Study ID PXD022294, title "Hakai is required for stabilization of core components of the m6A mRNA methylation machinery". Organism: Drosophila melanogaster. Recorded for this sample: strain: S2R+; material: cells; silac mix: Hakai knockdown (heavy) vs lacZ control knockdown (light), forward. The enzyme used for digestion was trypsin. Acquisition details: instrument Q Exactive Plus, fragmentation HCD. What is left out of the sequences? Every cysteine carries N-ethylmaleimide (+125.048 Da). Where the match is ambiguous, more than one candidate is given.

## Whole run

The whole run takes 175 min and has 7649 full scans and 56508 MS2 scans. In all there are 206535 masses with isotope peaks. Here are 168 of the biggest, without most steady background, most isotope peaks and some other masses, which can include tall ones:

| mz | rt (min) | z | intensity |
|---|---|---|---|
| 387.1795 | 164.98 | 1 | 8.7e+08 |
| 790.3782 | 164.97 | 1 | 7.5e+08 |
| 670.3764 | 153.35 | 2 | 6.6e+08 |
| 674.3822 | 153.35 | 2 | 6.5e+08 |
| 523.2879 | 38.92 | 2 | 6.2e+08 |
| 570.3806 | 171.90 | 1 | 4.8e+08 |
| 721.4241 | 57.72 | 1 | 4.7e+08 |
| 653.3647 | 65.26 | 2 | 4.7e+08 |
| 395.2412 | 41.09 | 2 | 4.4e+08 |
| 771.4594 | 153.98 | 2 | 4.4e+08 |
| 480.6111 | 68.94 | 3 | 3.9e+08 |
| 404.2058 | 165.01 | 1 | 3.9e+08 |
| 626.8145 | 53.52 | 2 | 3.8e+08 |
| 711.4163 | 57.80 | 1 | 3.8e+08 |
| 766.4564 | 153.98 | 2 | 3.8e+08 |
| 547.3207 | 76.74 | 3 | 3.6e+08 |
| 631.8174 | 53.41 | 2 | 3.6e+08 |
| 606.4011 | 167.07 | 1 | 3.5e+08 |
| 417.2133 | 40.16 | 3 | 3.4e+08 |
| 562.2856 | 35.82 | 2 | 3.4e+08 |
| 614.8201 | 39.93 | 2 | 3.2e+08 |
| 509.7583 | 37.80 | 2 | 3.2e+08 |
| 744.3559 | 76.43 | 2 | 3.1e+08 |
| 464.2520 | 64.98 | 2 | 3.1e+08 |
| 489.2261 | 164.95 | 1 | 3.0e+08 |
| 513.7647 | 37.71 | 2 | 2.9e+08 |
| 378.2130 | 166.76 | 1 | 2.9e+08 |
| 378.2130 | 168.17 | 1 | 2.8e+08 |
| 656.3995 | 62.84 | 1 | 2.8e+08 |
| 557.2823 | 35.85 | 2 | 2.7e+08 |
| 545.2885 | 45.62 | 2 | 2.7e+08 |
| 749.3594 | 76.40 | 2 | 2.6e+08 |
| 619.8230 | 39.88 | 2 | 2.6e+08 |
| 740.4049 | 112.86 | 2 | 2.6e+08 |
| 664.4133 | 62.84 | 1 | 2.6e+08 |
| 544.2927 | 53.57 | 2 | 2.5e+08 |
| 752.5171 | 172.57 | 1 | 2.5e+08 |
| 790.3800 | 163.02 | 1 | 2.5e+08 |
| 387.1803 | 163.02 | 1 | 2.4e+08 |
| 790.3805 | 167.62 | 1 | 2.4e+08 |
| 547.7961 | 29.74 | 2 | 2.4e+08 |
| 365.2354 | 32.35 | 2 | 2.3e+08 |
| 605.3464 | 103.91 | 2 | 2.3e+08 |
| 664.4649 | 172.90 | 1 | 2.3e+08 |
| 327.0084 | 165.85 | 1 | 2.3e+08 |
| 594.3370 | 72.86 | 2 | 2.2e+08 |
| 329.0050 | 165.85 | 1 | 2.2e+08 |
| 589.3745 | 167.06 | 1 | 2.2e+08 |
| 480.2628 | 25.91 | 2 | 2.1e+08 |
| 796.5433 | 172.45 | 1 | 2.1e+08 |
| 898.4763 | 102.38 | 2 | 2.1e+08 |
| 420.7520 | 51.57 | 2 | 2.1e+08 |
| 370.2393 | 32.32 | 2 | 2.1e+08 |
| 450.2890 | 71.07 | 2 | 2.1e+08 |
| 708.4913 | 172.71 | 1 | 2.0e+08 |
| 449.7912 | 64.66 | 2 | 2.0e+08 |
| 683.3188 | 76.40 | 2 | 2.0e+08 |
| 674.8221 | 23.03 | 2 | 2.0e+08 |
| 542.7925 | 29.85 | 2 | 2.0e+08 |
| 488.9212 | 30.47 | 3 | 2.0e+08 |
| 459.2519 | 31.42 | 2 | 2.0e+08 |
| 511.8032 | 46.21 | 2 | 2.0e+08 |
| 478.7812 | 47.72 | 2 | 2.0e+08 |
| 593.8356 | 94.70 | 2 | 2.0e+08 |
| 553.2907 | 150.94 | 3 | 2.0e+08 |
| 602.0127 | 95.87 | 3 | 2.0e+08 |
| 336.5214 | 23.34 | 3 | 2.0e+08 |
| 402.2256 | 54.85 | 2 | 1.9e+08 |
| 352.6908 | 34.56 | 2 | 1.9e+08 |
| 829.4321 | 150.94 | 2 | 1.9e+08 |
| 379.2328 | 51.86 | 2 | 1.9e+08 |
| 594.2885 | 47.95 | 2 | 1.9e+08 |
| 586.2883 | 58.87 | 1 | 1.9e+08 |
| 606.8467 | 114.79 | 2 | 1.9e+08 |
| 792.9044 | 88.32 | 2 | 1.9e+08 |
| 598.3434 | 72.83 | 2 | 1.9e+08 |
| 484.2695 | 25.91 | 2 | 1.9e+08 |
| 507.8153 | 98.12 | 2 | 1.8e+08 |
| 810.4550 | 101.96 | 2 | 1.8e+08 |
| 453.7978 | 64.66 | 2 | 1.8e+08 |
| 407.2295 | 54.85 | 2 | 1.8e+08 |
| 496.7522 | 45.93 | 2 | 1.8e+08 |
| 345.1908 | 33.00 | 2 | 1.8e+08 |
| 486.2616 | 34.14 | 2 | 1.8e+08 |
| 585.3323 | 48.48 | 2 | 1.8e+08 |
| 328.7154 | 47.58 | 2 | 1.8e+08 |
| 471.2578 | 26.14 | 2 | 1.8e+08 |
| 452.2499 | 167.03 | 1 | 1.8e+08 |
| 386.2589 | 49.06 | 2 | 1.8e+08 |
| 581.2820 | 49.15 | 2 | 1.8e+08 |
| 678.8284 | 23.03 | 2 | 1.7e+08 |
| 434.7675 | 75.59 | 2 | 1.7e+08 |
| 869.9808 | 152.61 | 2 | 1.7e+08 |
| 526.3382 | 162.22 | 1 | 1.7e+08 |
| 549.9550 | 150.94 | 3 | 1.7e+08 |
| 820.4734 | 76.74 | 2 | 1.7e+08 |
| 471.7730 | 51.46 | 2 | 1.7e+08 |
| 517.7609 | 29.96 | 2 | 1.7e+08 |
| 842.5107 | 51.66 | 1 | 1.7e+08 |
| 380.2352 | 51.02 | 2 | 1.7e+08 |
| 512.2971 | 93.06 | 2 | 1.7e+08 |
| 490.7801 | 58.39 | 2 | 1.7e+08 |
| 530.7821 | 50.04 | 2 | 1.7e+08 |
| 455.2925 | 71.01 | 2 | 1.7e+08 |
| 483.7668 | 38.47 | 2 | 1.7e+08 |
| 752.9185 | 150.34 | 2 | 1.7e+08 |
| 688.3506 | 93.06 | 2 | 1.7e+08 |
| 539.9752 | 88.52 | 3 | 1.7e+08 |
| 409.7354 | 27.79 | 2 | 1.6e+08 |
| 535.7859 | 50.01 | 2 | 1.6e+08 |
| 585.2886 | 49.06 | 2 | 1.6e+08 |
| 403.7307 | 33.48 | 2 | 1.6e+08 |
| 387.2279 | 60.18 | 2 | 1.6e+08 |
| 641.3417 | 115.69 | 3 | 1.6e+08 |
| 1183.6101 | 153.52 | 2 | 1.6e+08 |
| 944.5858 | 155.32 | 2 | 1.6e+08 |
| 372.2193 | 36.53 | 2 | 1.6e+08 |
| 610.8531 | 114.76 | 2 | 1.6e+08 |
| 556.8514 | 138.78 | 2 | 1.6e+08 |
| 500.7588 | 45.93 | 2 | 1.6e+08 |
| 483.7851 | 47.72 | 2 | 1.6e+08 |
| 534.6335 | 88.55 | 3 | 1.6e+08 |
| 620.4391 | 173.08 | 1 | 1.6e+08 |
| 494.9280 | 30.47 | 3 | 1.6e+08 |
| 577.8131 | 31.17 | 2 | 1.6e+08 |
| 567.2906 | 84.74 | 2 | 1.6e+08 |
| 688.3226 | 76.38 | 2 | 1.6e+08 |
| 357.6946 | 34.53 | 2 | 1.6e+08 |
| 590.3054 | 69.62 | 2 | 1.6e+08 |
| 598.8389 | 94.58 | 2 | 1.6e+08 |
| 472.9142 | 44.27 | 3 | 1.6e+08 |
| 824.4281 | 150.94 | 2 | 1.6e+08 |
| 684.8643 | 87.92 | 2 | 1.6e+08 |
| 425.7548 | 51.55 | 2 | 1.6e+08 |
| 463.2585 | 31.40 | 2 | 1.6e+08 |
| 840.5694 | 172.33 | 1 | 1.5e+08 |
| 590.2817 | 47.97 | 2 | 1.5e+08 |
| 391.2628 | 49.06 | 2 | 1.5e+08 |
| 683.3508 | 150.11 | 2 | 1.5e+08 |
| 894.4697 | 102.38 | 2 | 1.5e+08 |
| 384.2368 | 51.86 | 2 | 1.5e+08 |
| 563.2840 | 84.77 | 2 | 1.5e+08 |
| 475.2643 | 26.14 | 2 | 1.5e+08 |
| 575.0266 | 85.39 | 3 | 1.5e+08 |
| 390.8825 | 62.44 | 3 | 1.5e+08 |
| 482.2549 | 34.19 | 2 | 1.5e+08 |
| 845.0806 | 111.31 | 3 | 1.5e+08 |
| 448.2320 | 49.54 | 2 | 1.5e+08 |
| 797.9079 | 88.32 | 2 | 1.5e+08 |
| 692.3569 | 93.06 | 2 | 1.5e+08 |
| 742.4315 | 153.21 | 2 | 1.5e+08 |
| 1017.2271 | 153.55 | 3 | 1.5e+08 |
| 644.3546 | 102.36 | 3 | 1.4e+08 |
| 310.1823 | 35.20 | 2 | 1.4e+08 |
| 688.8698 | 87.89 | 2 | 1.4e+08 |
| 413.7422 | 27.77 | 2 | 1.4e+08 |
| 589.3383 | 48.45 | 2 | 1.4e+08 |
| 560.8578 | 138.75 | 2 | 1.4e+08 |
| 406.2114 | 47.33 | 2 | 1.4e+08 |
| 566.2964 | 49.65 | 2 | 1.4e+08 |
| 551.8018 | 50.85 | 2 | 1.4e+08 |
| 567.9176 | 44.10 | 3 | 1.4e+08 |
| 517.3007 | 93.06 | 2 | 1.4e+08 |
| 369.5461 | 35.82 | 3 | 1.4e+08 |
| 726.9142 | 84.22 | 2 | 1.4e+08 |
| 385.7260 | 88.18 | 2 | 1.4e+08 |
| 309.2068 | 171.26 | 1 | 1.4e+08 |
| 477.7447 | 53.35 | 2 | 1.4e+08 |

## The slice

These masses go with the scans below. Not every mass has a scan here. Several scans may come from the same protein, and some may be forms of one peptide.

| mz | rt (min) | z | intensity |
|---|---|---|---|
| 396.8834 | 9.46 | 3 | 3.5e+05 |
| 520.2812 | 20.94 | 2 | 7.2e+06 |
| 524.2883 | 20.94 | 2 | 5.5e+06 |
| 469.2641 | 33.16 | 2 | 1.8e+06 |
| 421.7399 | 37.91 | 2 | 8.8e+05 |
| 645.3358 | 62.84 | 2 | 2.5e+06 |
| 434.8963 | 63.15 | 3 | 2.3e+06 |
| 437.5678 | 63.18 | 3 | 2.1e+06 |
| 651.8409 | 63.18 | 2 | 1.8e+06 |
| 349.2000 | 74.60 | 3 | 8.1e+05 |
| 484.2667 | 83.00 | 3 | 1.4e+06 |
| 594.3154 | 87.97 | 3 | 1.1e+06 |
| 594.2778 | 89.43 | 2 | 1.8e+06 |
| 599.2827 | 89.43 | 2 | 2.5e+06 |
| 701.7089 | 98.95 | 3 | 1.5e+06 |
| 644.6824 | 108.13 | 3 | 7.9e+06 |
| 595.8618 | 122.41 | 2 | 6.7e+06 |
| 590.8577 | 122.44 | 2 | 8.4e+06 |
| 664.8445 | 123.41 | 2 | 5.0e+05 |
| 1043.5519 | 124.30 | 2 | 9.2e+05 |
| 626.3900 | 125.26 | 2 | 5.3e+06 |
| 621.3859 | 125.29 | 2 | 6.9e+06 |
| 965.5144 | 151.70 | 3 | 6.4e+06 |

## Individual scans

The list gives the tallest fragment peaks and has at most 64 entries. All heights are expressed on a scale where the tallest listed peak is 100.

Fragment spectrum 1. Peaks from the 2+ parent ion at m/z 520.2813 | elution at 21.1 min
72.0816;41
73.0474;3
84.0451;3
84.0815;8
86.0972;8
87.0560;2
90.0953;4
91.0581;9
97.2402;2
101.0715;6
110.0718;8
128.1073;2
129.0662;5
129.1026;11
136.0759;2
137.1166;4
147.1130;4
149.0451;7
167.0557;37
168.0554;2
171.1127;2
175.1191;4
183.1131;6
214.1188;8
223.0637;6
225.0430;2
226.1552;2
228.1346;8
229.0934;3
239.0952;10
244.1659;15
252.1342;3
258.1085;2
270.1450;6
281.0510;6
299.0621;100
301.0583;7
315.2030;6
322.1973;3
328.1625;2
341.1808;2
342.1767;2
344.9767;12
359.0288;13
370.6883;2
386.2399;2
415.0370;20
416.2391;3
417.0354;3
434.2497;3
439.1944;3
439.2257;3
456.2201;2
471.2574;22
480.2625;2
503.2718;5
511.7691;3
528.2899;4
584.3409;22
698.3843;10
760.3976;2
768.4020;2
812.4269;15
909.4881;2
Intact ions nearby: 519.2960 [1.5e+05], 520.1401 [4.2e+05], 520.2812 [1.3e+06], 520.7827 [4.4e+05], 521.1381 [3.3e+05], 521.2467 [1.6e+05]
Ion assignments: [(147.1130, "y1+ +K"), (244.1659, "y2+ +P"), (315.2030, "y3+ +A"), (386.2399, "y4+ +A"), (584.3409, "y6+ +PT"), (698.3843, "y7+ +N"), (812.4269, "y8+ +N"), (129.0662, "b2+ +GA"), (228.1346, "b3+ +V"), (342.1767, "b4+ +N"), (456.2201, "b5+ +N"), (129.1026, "y1-H2O+"), (226.1552, "y2-H2O+"), (341.1808, "y7-NH3++"), (439.1944, "b5-NH3+"), (101.0715, "a2+"), (511.7691, "parent-NH3++"), (252.1342, "internal PTA-H2O"), (270.1450, "internal PTA"), (328.1625, "internal VNN"), (72.0816, "imm(V)"), (84.0815, "imm(K-NH3)"), (87.0560, "imm(N)")]
Best hit: GAVNNPTAAPK, secure
Protein: LD35087p (Acbp8, Q9VWD5)

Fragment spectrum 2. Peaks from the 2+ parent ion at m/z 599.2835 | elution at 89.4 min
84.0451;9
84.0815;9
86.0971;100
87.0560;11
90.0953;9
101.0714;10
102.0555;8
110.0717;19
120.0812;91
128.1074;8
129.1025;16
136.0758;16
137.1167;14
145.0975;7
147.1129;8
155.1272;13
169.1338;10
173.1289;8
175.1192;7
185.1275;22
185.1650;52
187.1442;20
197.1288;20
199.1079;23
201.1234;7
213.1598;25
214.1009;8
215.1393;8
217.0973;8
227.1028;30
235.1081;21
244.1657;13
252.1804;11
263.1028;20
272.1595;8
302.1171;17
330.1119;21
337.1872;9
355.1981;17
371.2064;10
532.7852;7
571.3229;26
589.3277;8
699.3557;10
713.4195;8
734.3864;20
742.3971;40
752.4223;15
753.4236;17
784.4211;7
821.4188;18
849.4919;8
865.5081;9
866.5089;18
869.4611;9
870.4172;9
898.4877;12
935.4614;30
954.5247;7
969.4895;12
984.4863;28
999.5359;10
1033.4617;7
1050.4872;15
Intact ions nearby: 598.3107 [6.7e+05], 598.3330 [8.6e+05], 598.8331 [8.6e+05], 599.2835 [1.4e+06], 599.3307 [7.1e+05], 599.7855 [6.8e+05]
Ion assignments: [(185.1275, "y1+ +R(+10.01)"), (371.2064, "y2+ +W"), (571.3229, "y4+ +SI"), (734.3864, "y5+ +Y"), (821.4188, "y6+ +S"), (935.4614, "y7+ +N"), (1050.4872, "y8+ +D"), (263.1028, "b2+ +FD"), (1033.4617, "y8-NH3+"), (235.1081, "a2+"), (86.0971, "imm(L/I)"), (87.0560, "imm(N)"), (120.0812, "imm(F)"), (136.0758, "imm(Y)")]
Best hit: FDNSYSIWR(+10.01), secure
Protein: LD35087p (Acbp8, Q9VWD5)

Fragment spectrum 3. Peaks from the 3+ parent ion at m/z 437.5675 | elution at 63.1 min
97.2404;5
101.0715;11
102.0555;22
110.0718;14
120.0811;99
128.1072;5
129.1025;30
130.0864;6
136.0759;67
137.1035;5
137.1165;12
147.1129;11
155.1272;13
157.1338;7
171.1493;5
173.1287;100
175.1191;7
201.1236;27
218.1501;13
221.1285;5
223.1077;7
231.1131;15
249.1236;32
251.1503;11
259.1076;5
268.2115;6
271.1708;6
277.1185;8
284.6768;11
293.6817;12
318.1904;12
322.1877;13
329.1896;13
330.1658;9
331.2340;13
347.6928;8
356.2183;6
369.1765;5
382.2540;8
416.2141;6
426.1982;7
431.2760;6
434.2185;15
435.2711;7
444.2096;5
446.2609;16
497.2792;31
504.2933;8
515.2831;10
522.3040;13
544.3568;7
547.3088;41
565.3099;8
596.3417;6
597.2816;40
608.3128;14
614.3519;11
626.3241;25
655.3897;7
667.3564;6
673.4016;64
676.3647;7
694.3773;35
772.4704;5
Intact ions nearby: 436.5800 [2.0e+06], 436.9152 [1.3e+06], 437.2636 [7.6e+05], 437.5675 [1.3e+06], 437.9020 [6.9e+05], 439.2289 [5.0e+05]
Ion assignments: [(155.1272, "y1+ +K(+8.01)"), (268.2115, "y2+ +L"), (382.2540, "y3+ +N"), (497.2792, "y4+ +D"), (626.3241, "y5+ +E"), (322.1877, "b3+ +AIH"), (435.2711, "b4+ +L"), (522.3040, "b5+ +S"), (137.1165, "y1-H2O+"), (608.3128, "y5-H2O+"), (504.2933, "b5-H2O+"), (667.3564, "b6-H2O+"), (157.1338, "a2+"), (102.0555, "imm(E)"), (110.0718, "imm(H)"), (136.0759, "imm(Y)")]
Best hit: AIHLSYEDNLK(+8.01), secure
Protein: LD35087p (Acbp8, Q9VWD5)

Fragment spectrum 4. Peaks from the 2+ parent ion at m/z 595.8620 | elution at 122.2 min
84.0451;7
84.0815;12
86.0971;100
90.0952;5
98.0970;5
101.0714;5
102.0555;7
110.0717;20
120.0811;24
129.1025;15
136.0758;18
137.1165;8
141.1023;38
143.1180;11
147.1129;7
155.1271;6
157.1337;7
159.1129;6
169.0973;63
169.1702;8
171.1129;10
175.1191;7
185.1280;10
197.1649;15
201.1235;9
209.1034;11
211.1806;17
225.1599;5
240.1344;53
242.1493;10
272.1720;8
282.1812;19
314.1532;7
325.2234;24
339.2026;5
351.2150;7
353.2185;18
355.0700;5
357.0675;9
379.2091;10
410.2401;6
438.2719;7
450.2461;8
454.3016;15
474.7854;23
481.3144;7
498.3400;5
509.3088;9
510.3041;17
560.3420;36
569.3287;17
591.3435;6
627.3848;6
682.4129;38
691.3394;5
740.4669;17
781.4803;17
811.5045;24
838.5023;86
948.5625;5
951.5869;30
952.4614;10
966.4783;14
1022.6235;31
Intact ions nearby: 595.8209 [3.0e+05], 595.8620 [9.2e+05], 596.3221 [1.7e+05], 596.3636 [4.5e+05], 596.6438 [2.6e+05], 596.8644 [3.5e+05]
Ion assignments: [(185.1280, "y1+ +R(+10.01)"), (242.1493, "y2+ +G"), (454.3016, "y4+ +VI"), (569.3287, "y5+ +D"), (682.4129, "y6+ +L"), (781.4803, "y7+ +V"), (838.5023, "y8+ +G"), (951.5869, "y9+ +L"), (1022.6235, "y10+ +A"), (560.3420, "y11++ +P"), (169.0973, "b2+ +AP"), (240.1344, "b3+ +A"), (353.2185, "b4+ +L"), (410.2401, "b5+ +G"), (509.3088, "b6+ +V"), (141.1023, "a2+"), (325.2234, "a4+"), (481.3144, "a6+"), (143.1180, "internal LG-CO"), (171.1129, "internal LG"), (282.1812, "internal PAL"), (339.2026, "internal PALG"), (438.2719, "internal PALGV"), (86.0971, "imm(L/I)")]
Best hit: APALGVLDVIGR(+10.01), secure
Protein: LD35087p (Acbp8, Q9VWD5)

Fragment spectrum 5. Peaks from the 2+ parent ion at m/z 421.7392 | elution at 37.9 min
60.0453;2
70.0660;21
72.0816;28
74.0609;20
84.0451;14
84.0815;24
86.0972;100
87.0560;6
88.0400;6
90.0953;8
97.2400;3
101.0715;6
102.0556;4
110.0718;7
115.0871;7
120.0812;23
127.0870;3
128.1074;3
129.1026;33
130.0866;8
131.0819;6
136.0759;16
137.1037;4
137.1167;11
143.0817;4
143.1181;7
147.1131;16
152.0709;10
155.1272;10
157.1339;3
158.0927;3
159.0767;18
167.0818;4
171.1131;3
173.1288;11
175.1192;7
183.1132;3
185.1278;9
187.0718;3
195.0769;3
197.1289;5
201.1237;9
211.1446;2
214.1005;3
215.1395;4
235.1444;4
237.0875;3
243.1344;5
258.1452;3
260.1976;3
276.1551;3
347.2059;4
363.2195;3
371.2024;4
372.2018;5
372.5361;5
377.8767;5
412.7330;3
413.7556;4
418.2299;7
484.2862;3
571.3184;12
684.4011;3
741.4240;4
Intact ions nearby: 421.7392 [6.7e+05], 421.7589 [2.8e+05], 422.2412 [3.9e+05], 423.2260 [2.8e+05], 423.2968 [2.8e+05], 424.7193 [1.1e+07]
Ion assignments: [(155.1272, "y1+ +K(+8.01)"), (371.2024, "y3+ +SE"), (484.2862, "y4+ +L"), (571.3184, "y5+ +S"), (684.4011, "y6+ +L"), (741.4240, "y7+ +G"), (159.0767, "b2+ +TG"), (137.1167, "y1-H2O+"), (74.0609, "a1+"), (131.0819, "a2+"), (412.7330, "parent-H2O++"), (258.1452, "internal GLS"), (60.0453, "imm(S)"), (84.0451, "imm(E-H2O)"), (86.0972, "imm(L/I)"), (102.0556, "imm(E)")]
Best hit: TGLSLSEK(+8.01), probable
Protein: GH11935p (Ostgamma, Q8SY53)

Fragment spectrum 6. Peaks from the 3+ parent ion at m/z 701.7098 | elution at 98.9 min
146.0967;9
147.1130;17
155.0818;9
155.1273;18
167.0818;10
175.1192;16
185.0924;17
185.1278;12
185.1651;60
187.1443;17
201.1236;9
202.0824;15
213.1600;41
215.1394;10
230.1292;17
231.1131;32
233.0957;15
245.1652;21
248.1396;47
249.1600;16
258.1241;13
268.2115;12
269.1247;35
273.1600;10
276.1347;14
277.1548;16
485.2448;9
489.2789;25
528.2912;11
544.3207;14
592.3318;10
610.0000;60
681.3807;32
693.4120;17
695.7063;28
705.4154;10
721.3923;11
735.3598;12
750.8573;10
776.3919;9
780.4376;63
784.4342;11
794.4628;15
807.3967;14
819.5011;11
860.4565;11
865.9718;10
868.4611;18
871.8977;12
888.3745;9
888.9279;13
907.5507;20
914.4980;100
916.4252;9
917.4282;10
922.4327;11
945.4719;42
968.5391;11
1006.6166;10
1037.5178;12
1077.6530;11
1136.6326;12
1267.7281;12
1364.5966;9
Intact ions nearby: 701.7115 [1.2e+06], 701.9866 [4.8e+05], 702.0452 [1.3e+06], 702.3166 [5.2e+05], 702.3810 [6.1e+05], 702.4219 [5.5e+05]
Ion assignments: [(175.1192, "y1+ +R"), (544.3207, "y4+ +QLQ"), (681.3807, "y5+ +H"), (794.4628, "y6+ +I"), (907.5507, "y7+ +L"), (1006.6166, "y8+ +V"), (1077.6530, "y9+ +A"), (780.4376, "y13++"), (865.9718, "y15++ +GN"), (914.4980, "y16++ +P"), (610.0000, "y16+++"), (276.1347, "b2+ +QF"), (258.1241, "b2-H2O+"), (248.1396, "a2+"), (695.7063, "parent-H2O+++"), (269.1247, "internal PGN")]
Best hit: QFPGNPEQQAVLIHQLQR, secure
Protein: LD35087p (Acbp8, Q9VWD5)

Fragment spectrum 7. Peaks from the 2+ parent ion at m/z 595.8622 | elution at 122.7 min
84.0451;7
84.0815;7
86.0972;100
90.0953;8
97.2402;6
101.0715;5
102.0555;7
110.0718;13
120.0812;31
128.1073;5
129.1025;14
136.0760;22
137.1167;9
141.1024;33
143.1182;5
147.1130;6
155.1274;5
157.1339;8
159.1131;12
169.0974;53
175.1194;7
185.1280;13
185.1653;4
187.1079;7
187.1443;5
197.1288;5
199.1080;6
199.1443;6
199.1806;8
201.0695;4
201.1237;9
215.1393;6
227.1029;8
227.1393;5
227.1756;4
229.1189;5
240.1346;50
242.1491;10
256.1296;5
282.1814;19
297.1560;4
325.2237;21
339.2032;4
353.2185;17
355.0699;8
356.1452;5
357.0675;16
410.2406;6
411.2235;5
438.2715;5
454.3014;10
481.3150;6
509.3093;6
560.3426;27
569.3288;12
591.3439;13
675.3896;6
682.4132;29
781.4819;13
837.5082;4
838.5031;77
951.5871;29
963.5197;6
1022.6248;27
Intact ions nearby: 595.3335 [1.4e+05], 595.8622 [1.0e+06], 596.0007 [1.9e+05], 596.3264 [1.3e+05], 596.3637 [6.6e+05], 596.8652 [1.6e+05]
The same precursor as scan 4 and at about the same time. Shared peaks include that scan's y4+, y5+, y6+, y7+, y8+, y9+, y10+ and y11++.
Ion assignments: [(185.1280, "y1+ +R(+10.01)"), (242.1491, "y2+ +G"), (454.3014, "y4+ +VI"), (569.3288, "y5+ +D"), (682.4132, "y6+ +L"), (781.4819, "y7+ +V"), (838.5031, "y8+ +G"), (951.5871, "y9+ +L"), (1022.6248, "y10+ +A"), (560.3426, "y11++ +P"), (169.0974, "b2+ +AP"), (240.1346, "b3+ +A"), (353.2185, "b4+ +L"), (410.2406, "b5+ +G"), (509.3093, "b6+ +V"), (141.1024, "a2+"), (325.2237, "a4+"), (481.3150, "a6+"), (201.1237, "internal LD-CO"), (229.1189, "internal LD"), (282.1814, "internal PAL"), (339.2032, "internal PALG"), (438.2715, "internal PALGV"), (86.0972, "imm(L/I)")]
Best hit: APALGVLDVIGR(+10.01), secure
Protein: LD35087p (Acbp8, Q9VWD5)

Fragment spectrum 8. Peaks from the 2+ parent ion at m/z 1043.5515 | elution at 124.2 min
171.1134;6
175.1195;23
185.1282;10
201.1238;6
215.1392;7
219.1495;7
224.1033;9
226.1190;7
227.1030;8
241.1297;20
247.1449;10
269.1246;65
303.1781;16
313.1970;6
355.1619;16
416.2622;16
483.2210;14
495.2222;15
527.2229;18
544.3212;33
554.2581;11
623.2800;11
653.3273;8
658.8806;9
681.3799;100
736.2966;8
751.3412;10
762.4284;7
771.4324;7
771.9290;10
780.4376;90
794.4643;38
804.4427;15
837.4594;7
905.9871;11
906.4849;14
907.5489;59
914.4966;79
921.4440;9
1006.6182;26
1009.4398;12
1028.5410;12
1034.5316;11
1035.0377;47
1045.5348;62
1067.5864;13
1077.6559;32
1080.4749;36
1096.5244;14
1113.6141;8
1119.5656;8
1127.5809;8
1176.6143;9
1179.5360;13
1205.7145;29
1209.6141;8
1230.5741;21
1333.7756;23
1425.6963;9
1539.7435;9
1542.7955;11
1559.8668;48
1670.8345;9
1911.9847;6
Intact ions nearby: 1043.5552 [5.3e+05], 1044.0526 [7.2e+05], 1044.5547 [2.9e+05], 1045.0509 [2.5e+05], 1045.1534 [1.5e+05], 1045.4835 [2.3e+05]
Relative to scan 6, this peptide measures about 17.02 Da lighter. Recurring here: scan 6's y4+, y5+, y6+, y7+, y8+, y9+, y13++ and y16++.
Ion assignments: [(175.1195, "y1+ +R"), (303.1781, "y2+ +Q"), (416.2622, "y3+ +L"), (544.3212, "y4+ +Q"), (681.3799, "y5+ +H"), (794.4643, "y6+ +I"), (907.5489, "y7+ +L"), (1006.6182, "y8+ +V"), (1077.6559, "y9+ +A"), (1205.7145, "y10+ +Q"), (1333.7756, "y11+ +Q"), (1559.8668, "y13+ +PE"), (780.4376, "y13++"), (837.4594, "y14++ +N"), (914.4966, "y16++ +PG"), (527.2229, "b5+"), (1009.4398, "b9+"), (1080.4749, "b10+ +A"), (1179.5360, "b11+ +V"), (1670.8345, "b15+"), (1911.9847, "b17+ +LQ"), (658.8806, "y11-NH3++"), (771.4324, "y13-H2O++"), (771.9290, "y13-NH3++"), (905.9871, "y16-NH3++"), (736.2966, "b7-NH3+"), (1035.0377, "parent-NH3++"), (171.1134, "internal AV"), (227.1030, "internal PE"), (269.1246, "internal PGN"), (355.1619, "internal PEQ"), (483.2210, "internal PEQQ"), (495.2222, "internal PGNPE"), (554.2581, "internal PEQQA"), (623.2800, "internal PGNPEQ"), (653.3273, "internal PEQQAV"), (906.4849, "y16-NH3++ isotope")]
Best hit: (-17.03)-QFPGNPEQQAVLIHQLQR, secure
Protein: LD35087p (Acbp8, Q9VWD5)

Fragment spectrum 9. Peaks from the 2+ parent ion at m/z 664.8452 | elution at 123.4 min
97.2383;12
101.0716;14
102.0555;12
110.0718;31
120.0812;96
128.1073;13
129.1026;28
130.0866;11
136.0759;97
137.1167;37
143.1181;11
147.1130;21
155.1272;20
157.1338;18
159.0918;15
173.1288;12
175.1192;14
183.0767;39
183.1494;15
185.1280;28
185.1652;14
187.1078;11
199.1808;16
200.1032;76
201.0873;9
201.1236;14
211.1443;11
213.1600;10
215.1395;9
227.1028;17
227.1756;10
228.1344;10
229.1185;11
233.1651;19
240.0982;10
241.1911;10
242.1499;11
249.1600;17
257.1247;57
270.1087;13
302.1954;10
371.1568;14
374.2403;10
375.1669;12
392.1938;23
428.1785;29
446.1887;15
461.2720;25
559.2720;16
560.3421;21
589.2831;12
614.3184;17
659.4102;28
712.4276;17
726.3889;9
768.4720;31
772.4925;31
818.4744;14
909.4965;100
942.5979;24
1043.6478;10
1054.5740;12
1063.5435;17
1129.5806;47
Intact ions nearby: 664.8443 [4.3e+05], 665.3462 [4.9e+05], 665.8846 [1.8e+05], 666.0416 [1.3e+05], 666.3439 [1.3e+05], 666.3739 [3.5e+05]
Ion assignments: [(155.1272, "y1+ +K(+8.01)"), (302.1954, "y2+ +F"), (909.4965, "y7+"), (1129.5806, "y9+ +GY"), (200.1032, "b2+ +AQ"), (257.1247, "b3+ +G"), (137.1167, "y1-H2O+"), (183.0767, "b2-NH3+"), (240.0982, "b3-NH3+"), (101.0716, "imm(Q)"), (120.0812, "imm(F)"), (136.0759, "imm(Y)")]
Best hit: AQGYPYSFLFK(+8.01), secure
Protein: GH11935p (Ostgamma, Q8SY53)

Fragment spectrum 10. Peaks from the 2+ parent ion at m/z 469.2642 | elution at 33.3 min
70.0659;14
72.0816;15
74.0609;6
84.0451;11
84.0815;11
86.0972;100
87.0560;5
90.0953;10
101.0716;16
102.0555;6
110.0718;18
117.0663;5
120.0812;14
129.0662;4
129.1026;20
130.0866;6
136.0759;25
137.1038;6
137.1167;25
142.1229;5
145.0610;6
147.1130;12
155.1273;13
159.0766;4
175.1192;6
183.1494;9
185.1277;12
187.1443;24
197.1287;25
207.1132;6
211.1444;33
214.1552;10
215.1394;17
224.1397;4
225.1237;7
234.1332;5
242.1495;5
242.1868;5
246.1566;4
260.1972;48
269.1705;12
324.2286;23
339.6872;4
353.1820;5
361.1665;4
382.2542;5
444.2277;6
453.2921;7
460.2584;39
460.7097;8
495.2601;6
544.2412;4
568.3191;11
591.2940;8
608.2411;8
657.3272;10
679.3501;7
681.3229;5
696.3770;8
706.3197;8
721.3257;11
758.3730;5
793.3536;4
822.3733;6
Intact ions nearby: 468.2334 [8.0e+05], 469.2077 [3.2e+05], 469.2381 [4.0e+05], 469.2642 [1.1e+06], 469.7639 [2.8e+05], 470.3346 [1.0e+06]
Ion assignments: [(155.1273, "y1+ +K(+8.01)"), (269.1705, "y2+ +N"), (382.2542, "y3+ +L"), (453.2921, "y4+ +A"), (568.3191, "y5+ +D"), (696.3770, "y6+ +Q"), (242.1495, "b2+ +QL"), (137.1167, "y1-H2O+"), (679.3501, "y6-NH3+"), (339.6872, "y6-H2O++"), (224.1397, "b2-H2O+"), (225.1237, "b2-NH3+"), (353.1820, "b3-NH3+"), (101.0716, "a1+"), (214.1552, "a2+"), (460.2584, "parent-H2O++"), (84.0451, "imm(Q-NH3)"), (86.0972, "imm(L/I)"), (87.0560, "imm(N)")]
Best hit: QLQDALNK(+8.01), probable
Protein: LD35087p (Acbp8, Q9VWD5)

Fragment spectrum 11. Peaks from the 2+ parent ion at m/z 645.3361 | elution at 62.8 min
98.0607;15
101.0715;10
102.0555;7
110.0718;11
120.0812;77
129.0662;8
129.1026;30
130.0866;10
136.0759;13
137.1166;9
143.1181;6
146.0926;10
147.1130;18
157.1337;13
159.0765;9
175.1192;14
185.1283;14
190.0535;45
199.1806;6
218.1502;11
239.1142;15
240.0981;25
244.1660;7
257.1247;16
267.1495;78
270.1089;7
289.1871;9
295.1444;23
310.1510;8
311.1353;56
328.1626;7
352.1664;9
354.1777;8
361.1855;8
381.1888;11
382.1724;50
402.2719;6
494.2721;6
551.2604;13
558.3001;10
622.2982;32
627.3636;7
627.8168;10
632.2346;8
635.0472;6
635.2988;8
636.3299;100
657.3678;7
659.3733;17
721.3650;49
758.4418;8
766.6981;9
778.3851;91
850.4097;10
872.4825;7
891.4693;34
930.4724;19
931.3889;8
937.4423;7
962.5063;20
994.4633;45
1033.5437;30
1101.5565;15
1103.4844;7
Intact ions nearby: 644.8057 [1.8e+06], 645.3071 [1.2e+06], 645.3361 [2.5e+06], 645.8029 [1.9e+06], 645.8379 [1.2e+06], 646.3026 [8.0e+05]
Ion assignments: [(175.1192, "y1+ +R"), (721.3650, "y6+"), (361.1855, "y6++"), (778.3851, "y7+ +G"), (891.4693, "y8+ +L"), (962.5063, "y9+ +A"), (1033.5437, "y10+ +A"), (257.1247, "b2+ +QQ"), (328.1626, "b3+ +A"), (239.1142, "b2-H2O+"), (240.0981, "b2-NH3+"), (310.1510, "b3-H2O+"), (311.1353, "b3-NH3+"), (381.1888, "b4-H2O+"), (382.1724, "b4-NH3+"), (494.2721, "b5-H2O+"), (101.0715, "a1+"), (636.3299, "parent-H2O++"), (157.1337, "internal AL-CO"), (185.1283, "internal AL"), (120.0812, "imm(F)")]
Best hit: QQAALGPFNTSR, secure
Protein: LD35087p (Acbp8, Q9VWD5)

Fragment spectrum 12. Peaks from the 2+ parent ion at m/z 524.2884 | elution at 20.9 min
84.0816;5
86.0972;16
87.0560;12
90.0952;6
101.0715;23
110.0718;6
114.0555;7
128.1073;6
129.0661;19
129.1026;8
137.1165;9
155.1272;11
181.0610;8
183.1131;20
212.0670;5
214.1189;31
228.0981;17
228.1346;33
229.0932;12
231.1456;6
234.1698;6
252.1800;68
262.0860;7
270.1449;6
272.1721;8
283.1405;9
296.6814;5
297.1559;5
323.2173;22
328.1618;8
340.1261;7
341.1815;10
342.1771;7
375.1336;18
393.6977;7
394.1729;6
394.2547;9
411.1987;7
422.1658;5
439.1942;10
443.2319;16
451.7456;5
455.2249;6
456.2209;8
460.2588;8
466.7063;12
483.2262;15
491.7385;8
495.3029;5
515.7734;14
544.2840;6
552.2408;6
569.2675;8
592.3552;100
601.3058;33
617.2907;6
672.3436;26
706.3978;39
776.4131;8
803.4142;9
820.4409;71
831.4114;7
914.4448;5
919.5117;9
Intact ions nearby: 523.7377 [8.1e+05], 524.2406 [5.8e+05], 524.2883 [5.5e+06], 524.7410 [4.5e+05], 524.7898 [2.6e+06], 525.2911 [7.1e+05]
Against scan 1, the neutral mass is about 8.01 Da heavier. Shared peaks include that scan's b2+, b3+, b4+ and b5+. Shifted by that mass: scan 1's y1+ to 155.1272, y2+ to 252.1800, y3+ to 323.2173, y4+ to 394.2547, y6+ to 592.3552.
Ion assignments: [(155.1272, "y1+ +K(+8.01)"), (252.1800, "y2+ +P"), (323.2173, "y3+ +A"), (394.2547, "y4+ +A"), (495.3029, "y5+ +T"), (592.3552, "y6+ +P"), (296.6814, "y6++"), (706.3978, "y7+ +N"), (820.4409, "y8+ +N"), (919.5117, "y9+ +V"), (460.2588, "y9++"), (129.0661, "b2+ +GA"), (228.1346, "b3+ +V"), (342.1771, "b4+ +N"), (456.2209, "b5+ +N"), (137.1165, "y1-H2O+"), (234.1698, "y2-H2O+"), (803.4142, "y8-NH3+"), (451.7456, "y9-NH3++"), (439.1942, "b5-NH3+"), (101.0715, "a2+"), (515.7734, "parent-NH3++"), (214.1189, "internal VN"), (229.0932, "internal NN"), (270.1449, "internal PTA"), (328.1618, "internal VNN"), (341.1815, "internal PTAA"), (87.0560, "imm(N)")]
Best hit: GAVNNPTAAPK(+8.01), secure
Protein: LD35087p (Acbp8, Q9VWD5)

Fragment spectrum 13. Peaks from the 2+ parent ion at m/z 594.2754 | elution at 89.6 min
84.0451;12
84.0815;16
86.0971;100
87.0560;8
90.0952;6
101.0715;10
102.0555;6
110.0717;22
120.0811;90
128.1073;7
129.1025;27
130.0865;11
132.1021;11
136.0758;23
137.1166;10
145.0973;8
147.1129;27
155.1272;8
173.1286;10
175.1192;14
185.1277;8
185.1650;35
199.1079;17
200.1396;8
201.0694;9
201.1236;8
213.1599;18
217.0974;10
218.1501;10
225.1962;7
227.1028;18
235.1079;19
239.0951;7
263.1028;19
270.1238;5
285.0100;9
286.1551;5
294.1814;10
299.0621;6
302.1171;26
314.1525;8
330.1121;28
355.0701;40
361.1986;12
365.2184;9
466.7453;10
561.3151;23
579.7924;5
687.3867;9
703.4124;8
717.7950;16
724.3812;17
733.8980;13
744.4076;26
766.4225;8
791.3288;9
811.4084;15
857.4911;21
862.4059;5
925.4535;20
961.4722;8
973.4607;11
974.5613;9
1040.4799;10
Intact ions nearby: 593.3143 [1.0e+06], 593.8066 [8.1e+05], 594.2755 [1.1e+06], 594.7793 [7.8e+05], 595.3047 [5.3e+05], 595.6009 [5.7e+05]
Relative to scan 2, the neutral mass is about 10.02 Da lighter. Recurring here: that scan's b2+. Moved by the same mass: scan 2's y2+ to 361.1986, y4+ to 561.3151, y5+ to 724.3812, y6+ to 811.4084, y7+ to 925.4535.
Ion assignments: [(175.1192, "y1+ +R"), (361.1986, "y2+ +W"), (561.3151, "y4+ +SI"), (724.3812, "y5+ +Y"), (811.4084, "y6+ +S"), (925.4535, "y7+ +N"), (1040.4799, "y8+ +D"), (263.1028, "b2+ +FD"), (235.1079, "a2+"), (86.0971, "imm(L/I)"), (87.0560, "imm(N)"), (120.0811, "imm(F)"), (136.0758, "imm(Y)")]
Best hit: FDNSYSIWR, probable
Protein: LD35087p (Acbp8, Q9VWD5)

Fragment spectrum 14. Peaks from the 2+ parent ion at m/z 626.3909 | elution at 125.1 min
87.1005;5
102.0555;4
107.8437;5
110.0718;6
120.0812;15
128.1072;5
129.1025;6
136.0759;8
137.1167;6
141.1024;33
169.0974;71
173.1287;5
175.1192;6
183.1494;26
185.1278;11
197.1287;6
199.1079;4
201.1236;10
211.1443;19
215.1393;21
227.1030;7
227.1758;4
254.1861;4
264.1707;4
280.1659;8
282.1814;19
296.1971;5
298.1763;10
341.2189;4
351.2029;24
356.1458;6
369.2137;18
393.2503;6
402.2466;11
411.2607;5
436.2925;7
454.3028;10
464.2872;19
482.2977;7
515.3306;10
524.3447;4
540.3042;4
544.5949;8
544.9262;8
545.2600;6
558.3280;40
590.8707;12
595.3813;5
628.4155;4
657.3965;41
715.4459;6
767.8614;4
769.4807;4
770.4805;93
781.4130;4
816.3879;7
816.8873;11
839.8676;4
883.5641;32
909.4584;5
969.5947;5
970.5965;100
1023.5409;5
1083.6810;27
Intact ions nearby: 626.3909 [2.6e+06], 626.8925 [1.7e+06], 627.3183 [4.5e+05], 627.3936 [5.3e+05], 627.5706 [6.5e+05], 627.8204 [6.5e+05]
Ion assignments: [(185.1278, "y1+ +R(+10.01)"), (558.3280, "y4+ +PIY"), (657.3965, "y5+ +V"), (770.4805, "y6+ +I"), (883.5641, "y7+ +I"), (970.5965, "y8+ +S"), (1083.6810, "y9+ +I"), (590.8707, "y10++ +P"), (169.0974, "b2+ +AP"), (282.1814, "b3+ +I"), (369.2137, "b4+ +S"), (482.2977, "b5+ +I"), (595.3813, "b6+ +I"), (264.1707, "b3-H2O+"), (351.2029, "b4-H2O+"), (464.2872, "b5-H2O+"), (141.1024, "a2+"), (254.1861, "a3+"), (341.2189, "a4+"), (454.3028, "a5+"), (173.1287, "internal IS-CO"), (183.1494, "internal PI-CO"), (197.1287, "internal VP"), (201.1236, "internal IS"), (211.1443, "internal PI"), (227.1758, "internal II"), (280.1659, "internal PIS-H2O"), (298.1763, "internal PIS"), (411.2607, "internal PISI"), (524.3447, "internal PISII"), (136.0759, "imm(Y)")]
Best hit: APISIIVPIYR(+10.01), secure
Protein: LD35087p (Acbp8, Q9VWD5)

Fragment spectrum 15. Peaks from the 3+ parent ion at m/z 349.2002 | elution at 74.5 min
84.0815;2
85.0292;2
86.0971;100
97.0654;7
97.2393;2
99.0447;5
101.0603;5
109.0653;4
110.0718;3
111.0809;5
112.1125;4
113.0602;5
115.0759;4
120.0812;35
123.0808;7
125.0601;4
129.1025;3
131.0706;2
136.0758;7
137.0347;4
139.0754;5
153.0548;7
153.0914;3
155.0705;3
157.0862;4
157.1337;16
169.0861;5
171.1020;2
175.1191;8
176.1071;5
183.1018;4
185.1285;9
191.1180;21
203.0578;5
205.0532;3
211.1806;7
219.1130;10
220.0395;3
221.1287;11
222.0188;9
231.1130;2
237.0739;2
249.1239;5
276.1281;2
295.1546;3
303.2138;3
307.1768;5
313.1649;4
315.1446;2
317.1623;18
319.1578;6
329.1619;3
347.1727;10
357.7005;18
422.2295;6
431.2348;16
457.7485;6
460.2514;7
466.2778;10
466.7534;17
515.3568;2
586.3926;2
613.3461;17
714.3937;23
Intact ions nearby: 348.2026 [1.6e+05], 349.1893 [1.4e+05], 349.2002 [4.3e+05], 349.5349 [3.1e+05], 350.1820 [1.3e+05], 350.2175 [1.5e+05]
Ion assignments: [(175.1191, "y1+ +R"), (303.2138, "y2+ +K"), (466.2778, "y3+ +Y"), (613.3461, "y4+ +F"), (307.1768, "y4++"), (714.3937, "y5+ +T"), (357.7005, "y5++"), (431.2348, "y6++ +F"), (466.7534, "y7++ +A"), (185.1285, "b2+ +LA"), (422.2295, "y6-H2O++"), (457.7485, "y7-H2O++"), (157.1337, "a2+"), (191.1180, "internal AF-CO"), (219.1130, "internal AF"), (221.1287, "internal FT-CO"), (231.1130, "internal FT-H2O"), (249.1239, "internal FT"), (84.0815, "imm(K-NH3)"), (86.0971, "imm(L/I)"), (120.0812, "imm(F)"), (136.0758, "imm(Y)")]
Best hit: LAFTFYKR, secure
Protein: LD35087p (Acbp8, Q9VWD5)

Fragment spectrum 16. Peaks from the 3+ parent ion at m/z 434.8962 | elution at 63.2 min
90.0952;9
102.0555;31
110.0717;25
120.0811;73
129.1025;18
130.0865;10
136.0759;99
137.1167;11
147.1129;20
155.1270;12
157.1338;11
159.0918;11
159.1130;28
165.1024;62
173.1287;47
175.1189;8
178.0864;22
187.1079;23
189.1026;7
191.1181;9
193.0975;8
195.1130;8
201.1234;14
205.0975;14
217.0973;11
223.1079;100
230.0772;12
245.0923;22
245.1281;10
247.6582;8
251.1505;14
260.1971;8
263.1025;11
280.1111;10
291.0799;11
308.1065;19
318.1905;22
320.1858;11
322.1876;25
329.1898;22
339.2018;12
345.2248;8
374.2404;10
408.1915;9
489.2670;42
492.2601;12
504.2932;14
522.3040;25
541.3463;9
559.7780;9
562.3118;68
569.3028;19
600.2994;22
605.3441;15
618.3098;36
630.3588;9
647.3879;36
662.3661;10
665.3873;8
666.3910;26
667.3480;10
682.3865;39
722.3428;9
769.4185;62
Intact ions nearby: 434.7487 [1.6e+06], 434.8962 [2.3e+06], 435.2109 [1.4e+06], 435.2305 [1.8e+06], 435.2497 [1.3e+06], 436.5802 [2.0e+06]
Against scan 3, the neutral mass is about 8.01 Da lighter. The peaks in common include that scan's b3+ and b5+. Shifted by that mass: scan 3's y1+ to 147.1129, y2+ to 260.1971, y3+ to 374.2404, y4+ to 489.2670, y5+ to 618.3098.
Ion assignments: [(147.1129, "y1+ +K"), (260.1971, "y2+ +L"), (374.2404, "y3+ +N"), (489.2670, "y4+ +D"), (618.3098, "y5+ +E"), (559.7780, "y9++"), (322.1876, "b3+ +AIH"), (522.3040, "b5+ +LS"), (129.1025, "y1-H2O+"), (130.0865, "y1-NH3+"), (600.2994, "y5-H2O+"), (504.2932, "b5-H2O+"), (157.1338, "a2+"), (102.0555, "imm(E)"), (110.0717, "imm(H)"), (136.0759, "imm(Y)")]
Best hit: AIHLSYEDNLK, secure
Protein: LD35087p (Acbp8, Q9VWD5)

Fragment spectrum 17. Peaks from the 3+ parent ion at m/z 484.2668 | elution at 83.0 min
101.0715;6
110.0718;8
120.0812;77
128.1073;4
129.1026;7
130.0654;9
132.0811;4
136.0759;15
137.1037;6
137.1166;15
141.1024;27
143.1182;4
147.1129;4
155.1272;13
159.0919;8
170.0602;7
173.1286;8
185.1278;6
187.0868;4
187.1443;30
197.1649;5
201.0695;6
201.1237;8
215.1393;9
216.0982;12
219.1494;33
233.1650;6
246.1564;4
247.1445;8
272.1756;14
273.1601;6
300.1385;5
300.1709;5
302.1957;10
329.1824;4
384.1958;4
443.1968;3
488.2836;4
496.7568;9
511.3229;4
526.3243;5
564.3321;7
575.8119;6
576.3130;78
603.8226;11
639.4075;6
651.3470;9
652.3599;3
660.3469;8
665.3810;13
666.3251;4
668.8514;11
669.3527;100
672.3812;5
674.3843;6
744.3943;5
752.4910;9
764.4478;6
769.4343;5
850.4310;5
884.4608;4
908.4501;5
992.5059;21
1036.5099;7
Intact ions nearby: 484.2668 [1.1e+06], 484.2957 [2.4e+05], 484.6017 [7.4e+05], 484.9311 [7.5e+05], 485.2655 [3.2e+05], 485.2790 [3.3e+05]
Ion assignments: [(155.1272, "y1+ +K(+8.01)"), (302.1957, "y2+ +F"), (672.3812, "y5+ +IEQ"), (884.4608, "y7+ +PD"), (576.3130, "y9++ +TR(+10.01)"), (669.3527, "y10++ +W"), (300.1709, "b2+ +IW"), (137.1166, "y1-H2O+"), (660.3469, "y10-H2O++"), (272.1756, "a2+"), (101.0715, "imm(Q)"), (120.0812, "imm(F)"), (159.0919, "imm(W)")]
Best hit: IWTR(+10.01)PDIEQFK(+8.01), secure
Protein: LD35087p (Acbp8, Q9VWD5)

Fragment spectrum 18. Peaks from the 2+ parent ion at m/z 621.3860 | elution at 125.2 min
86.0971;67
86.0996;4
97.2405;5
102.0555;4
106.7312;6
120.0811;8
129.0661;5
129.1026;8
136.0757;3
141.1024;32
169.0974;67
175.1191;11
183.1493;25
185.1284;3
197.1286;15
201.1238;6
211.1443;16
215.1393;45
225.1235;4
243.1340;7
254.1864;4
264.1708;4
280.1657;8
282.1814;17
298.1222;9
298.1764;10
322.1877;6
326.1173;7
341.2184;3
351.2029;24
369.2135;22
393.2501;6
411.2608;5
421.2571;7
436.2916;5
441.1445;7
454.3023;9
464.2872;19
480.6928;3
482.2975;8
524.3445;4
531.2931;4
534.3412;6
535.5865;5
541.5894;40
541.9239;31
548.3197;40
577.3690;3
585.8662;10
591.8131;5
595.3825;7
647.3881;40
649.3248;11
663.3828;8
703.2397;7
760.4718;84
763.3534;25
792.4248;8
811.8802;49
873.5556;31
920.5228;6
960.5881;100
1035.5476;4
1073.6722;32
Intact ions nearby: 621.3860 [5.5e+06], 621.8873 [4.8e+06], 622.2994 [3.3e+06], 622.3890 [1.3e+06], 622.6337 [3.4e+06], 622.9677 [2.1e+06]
Relative to scan 14, the neutral mass is about 10.01 Da lighter. Shared peaks include scan 14's b2+, b3+, b4+, b5+ and b6+. Shifted by that mass: that scan's y1+ to 175.1191, y4+ to 548.3197, y5+ to 647.3881, y6+ to 760.4718, y7+ to 873.5556.
Ion assignments: [(175.1191, "y1+ +R"), (548.3197, "y4+ +PIY"), (647.3881, "y5+ +V"), (760.4718, "y6+ +I"), (873.5556, "y7+ +I"), (960.5881, "y8+ +S"), (1073.6722, "y9+ +I"), (585.8662, "y10++ +P"), (169.0974, "b2+ +AP"), (282.1814, "b3+ +I"), (369.2135, "b4+ +S"), (482.2975, "b5+ +I"), (595.3825, "b6+ +I"), (531.2931, "y4-NH3+"), (264.1708, "b3-H2O+"), (351.2029, "b4-H2O+"), (464.2872, "b5-H2O+"), (577.3690, "b6-H2O+"), (141.1024, "a2+"), (254.1864, "a3+"), (341.2184, "a4+"), (454.3023, "a5+"), (183.1493, "internal PI-CO"), (197.1286, "internal VP"), (201.1238, "internal IS"), (211.1443, "internal PI"), (280.1657, "internal PIS-H2O"), (298.1764, "internal PIS"), (411.2608, "internal PISI"), (524.3445, "internal PISII"), (86.0971, "imm(L/I)"), (136.0757, "imm(Y)")]
Best hit: APISIIVPIYR, secure
Protein: LD35087p (Acbp8, Q9VWD5)
Further peaks fit a co-eluting peptide: EIPCDFDKEELVFR (3+), giving b2+ 243.1340, y2+ 322.1877, y3+ 421.2571, y4+ 534.3412, y5+ 663.3828, y6+ 792.4248, y7+ 920.5228, y8+ 1035.5476

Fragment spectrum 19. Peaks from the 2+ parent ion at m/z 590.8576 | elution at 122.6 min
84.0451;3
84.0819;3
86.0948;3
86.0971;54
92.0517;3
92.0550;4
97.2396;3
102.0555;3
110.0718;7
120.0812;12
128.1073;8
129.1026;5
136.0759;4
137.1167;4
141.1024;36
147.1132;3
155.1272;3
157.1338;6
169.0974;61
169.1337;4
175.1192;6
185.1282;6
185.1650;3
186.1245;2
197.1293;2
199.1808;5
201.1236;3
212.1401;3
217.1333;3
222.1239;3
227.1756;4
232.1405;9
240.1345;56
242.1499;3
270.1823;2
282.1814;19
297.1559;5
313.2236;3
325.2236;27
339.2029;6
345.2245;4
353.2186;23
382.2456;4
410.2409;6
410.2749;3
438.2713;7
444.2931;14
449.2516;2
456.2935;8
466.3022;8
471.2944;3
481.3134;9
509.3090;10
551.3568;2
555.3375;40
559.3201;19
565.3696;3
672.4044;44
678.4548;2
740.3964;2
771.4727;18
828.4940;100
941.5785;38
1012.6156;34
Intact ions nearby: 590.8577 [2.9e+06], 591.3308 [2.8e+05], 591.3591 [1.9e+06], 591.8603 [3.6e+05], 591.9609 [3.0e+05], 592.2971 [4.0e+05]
Against scan 4, the neutral mass is about 10.01 Da lighter. Recurring here: scan 4's b2+, b3+, b4+, b5+ and b6+. Shifted by that mass: that scan's y1+ to 175.1192, y2+ to 232.1405, y4+ to 444.2931, y5+ to 559.3201, y6+ to 672.4044.
Ion assignments: [(175.1192, "y1+ +R"), (232.1405, "y2+ +G"), (345.2245, "y3+ +I"), (444.2931, "y4+ +V"), (559.3201, "y5+ +D"), (672.4044, "y6+ +L"), (771.4727, "y7+ +V"), (828.4940, "y8+ +G"), (941.5785, "y9+ +L"), (471.2944, "y9++"), (1012.6156, "y10+ +A"), (555.3375, "y11++ +P"), (169.0974, "b2+ +AP"), (240.1345, "b3+ +A"), (353.2186, "b4+ +L"), (410.2409, "b5+ +G"), (509.3090, "b6+ +V"), (222.1239, "b3-H2O+"), (141.1024, "a2+"), (212.1401, "a3+"), (325.2236, "a4+"), (382.2456, "a5+"), (481.3134, "a6+"), (157.1338, "internal AL-CO"), (185.1282, "internal AL"), (242.1499, "internal ALG"), (270.1823, "internal LGV"), (282.1814, "internal PAL"), (339.2029, "internal PALG"), (438.2713, "internal PALGV"), (551.3568, "internal PALGVL"), (86.0971, "imm(L/I)")]
Best hit: APALGVLDVIGR, secure
Protein: LD35087p (Acbp8, Q9VWD5)

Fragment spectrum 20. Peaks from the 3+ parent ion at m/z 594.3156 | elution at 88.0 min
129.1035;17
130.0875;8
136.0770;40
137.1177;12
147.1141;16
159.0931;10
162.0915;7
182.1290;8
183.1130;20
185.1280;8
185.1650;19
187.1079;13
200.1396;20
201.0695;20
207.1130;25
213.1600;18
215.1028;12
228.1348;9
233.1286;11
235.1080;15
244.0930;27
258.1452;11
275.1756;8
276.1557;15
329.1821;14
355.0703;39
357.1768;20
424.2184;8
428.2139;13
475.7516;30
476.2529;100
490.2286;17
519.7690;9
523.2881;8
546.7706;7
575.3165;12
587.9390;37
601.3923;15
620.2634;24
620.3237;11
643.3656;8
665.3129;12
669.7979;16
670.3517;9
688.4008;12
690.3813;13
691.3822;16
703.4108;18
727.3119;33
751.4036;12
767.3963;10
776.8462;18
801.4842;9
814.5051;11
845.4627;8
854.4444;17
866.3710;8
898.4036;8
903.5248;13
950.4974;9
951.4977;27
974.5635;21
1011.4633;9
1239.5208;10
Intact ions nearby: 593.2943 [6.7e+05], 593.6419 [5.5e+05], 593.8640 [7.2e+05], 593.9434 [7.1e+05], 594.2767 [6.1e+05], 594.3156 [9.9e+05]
Ion assignments: [(575.3165, "y5+"), (688.4008, "y6+ +L"), (801.4842, "y7+ +L"), (665.3129, "b5+"), (490.2286, "b7++ +WQ"), (546.7706, "b8++ +L"), (159.0931, "imm(W)")]
Best hit: DRQQHWQLLGEITR via the M+1 peak, favoured
Protein: LD35087p (Acbp8, Q9VWD5), if the peptide is right

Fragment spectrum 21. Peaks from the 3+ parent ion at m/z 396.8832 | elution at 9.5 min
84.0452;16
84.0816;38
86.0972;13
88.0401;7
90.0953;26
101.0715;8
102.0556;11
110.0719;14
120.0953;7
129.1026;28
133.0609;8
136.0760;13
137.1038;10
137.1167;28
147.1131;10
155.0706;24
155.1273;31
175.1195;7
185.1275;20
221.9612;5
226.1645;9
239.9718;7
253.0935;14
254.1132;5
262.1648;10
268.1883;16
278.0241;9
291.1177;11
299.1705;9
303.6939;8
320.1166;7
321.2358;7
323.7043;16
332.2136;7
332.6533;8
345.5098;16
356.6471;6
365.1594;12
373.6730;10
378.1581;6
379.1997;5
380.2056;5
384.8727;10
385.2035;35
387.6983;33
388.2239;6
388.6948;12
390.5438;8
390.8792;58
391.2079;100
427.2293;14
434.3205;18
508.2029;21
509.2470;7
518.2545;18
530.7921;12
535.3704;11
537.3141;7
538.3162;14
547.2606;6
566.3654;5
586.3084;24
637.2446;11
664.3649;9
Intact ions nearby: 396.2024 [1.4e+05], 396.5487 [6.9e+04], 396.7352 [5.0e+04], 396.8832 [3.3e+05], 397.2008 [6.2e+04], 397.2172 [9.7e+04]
Ion assignments: [(155.1273, "y1+ +K(+8.01)"), (321.2358, "y2+ +R(+10.01)"), (434.3205, "y3+ +L"), (535.3704, "y4+ +T"), (268.1883, "y4++"), (530.7921, "y8++"), (137.1167, "y1-H2O+"), (323.7043, "y5-H2O++"), (508.2029, "b4-NH3+"), (254.1132, "b4-H2O++"), (637.2446, "b5-NH3+"), (509.2470, "b8-NH3++"), (101.0715, "a1+"), (390.8792, "parent-H2O+++"), (391.2079, "parent-NH3+++"), (84.0452, "imm(E-H2O)"), (86.0972, "imm(L/I)"), (88.0401, "imm(D)"), (102.0556, "imm(E)")]
Best hit: QDR(+10.01)DETLR(+10.01)K(+8.01), secure
Protein: LD35087p (Acbp8, Q9VWD5)

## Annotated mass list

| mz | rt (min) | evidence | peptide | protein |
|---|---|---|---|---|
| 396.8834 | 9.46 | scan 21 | QDR(+10.01)DETLR(+10.01)K(+8.01) | Acbp8 |
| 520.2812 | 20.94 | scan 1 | GAVNNPTAAPK | Acbp8 |
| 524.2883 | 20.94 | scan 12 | GAVNNPTAAPK(+8.01) | Acbp8 |
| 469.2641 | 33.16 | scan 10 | QLQDALNK(+8.01) | Acbp8 |
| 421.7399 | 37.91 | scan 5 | TGLSLSEK(+8.01) | Ostgamma |
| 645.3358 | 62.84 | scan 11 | QQAALGPFNTSR | Acbp8 |
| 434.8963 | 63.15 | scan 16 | AIHLSYEDNLK | Acbp8 |
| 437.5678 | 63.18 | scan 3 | AIHLSYEDNLK(+8.01) | Acbp8 |
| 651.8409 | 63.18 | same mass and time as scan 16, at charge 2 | AIHLSYEDNLK | Acbp8 |
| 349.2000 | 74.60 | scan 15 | LAFTFYKR | Acbp8 |
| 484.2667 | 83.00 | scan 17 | IWTR(+10.01)PDIEQFK(+8.01) | Acbp8 |
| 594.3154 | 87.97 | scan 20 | DRQQHWQLLGEITR via the M+1 peak (uncertain) | Acbp8, if the peptide is right |
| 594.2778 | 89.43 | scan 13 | FDNSYSIWR | Acbp8 |
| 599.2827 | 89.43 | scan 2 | FDNSYSIWR(+10.01) | Acbp8 |
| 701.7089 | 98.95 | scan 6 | QFPGNPEQQAVLIHQLQR | Acbp8 |
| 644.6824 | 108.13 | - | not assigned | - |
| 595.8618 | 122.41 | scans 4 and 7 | APALGVLDVIGR(+10.01) | Acbp8 |
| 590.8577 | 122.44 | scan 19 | APALGVLDVIGR | Acbp8 |
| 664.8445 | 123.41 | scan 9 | AQGYPYSFLFK(+8.01) | Ostgamma |
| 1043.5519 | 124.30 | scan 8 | (-17.03)-QFPGNPEQQAVLIHQLQR | Acbp8 |
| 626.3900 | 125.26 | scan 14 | APISIIVPIYR(+10.01) | Acbp8 |
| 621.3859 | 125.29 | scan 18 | APISIIVPIYR | Acbp8 |
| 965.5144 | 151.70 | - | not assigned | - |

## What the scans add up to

- Scans 1, 2, 3, 4, 6, 7, 8, 10, 11, 12, 13, 14, 15, 16, 17, 18, 19 and 21: 11 peptides of LD35087p (Acbp8, Q9VWD5). These scans cover residues 37-44, 49-59, 65-88, 129-137, 172-179, 192-209, 310-320, 415-436 and 460-468 of its 480 residues. Scan 20 may belong here too.
- Scans 5 and 9: 2 peptides of GH11935p (Ostgamma, Q8SY53). These scans cover residues 30-37 and 320-330 of its 330 residues.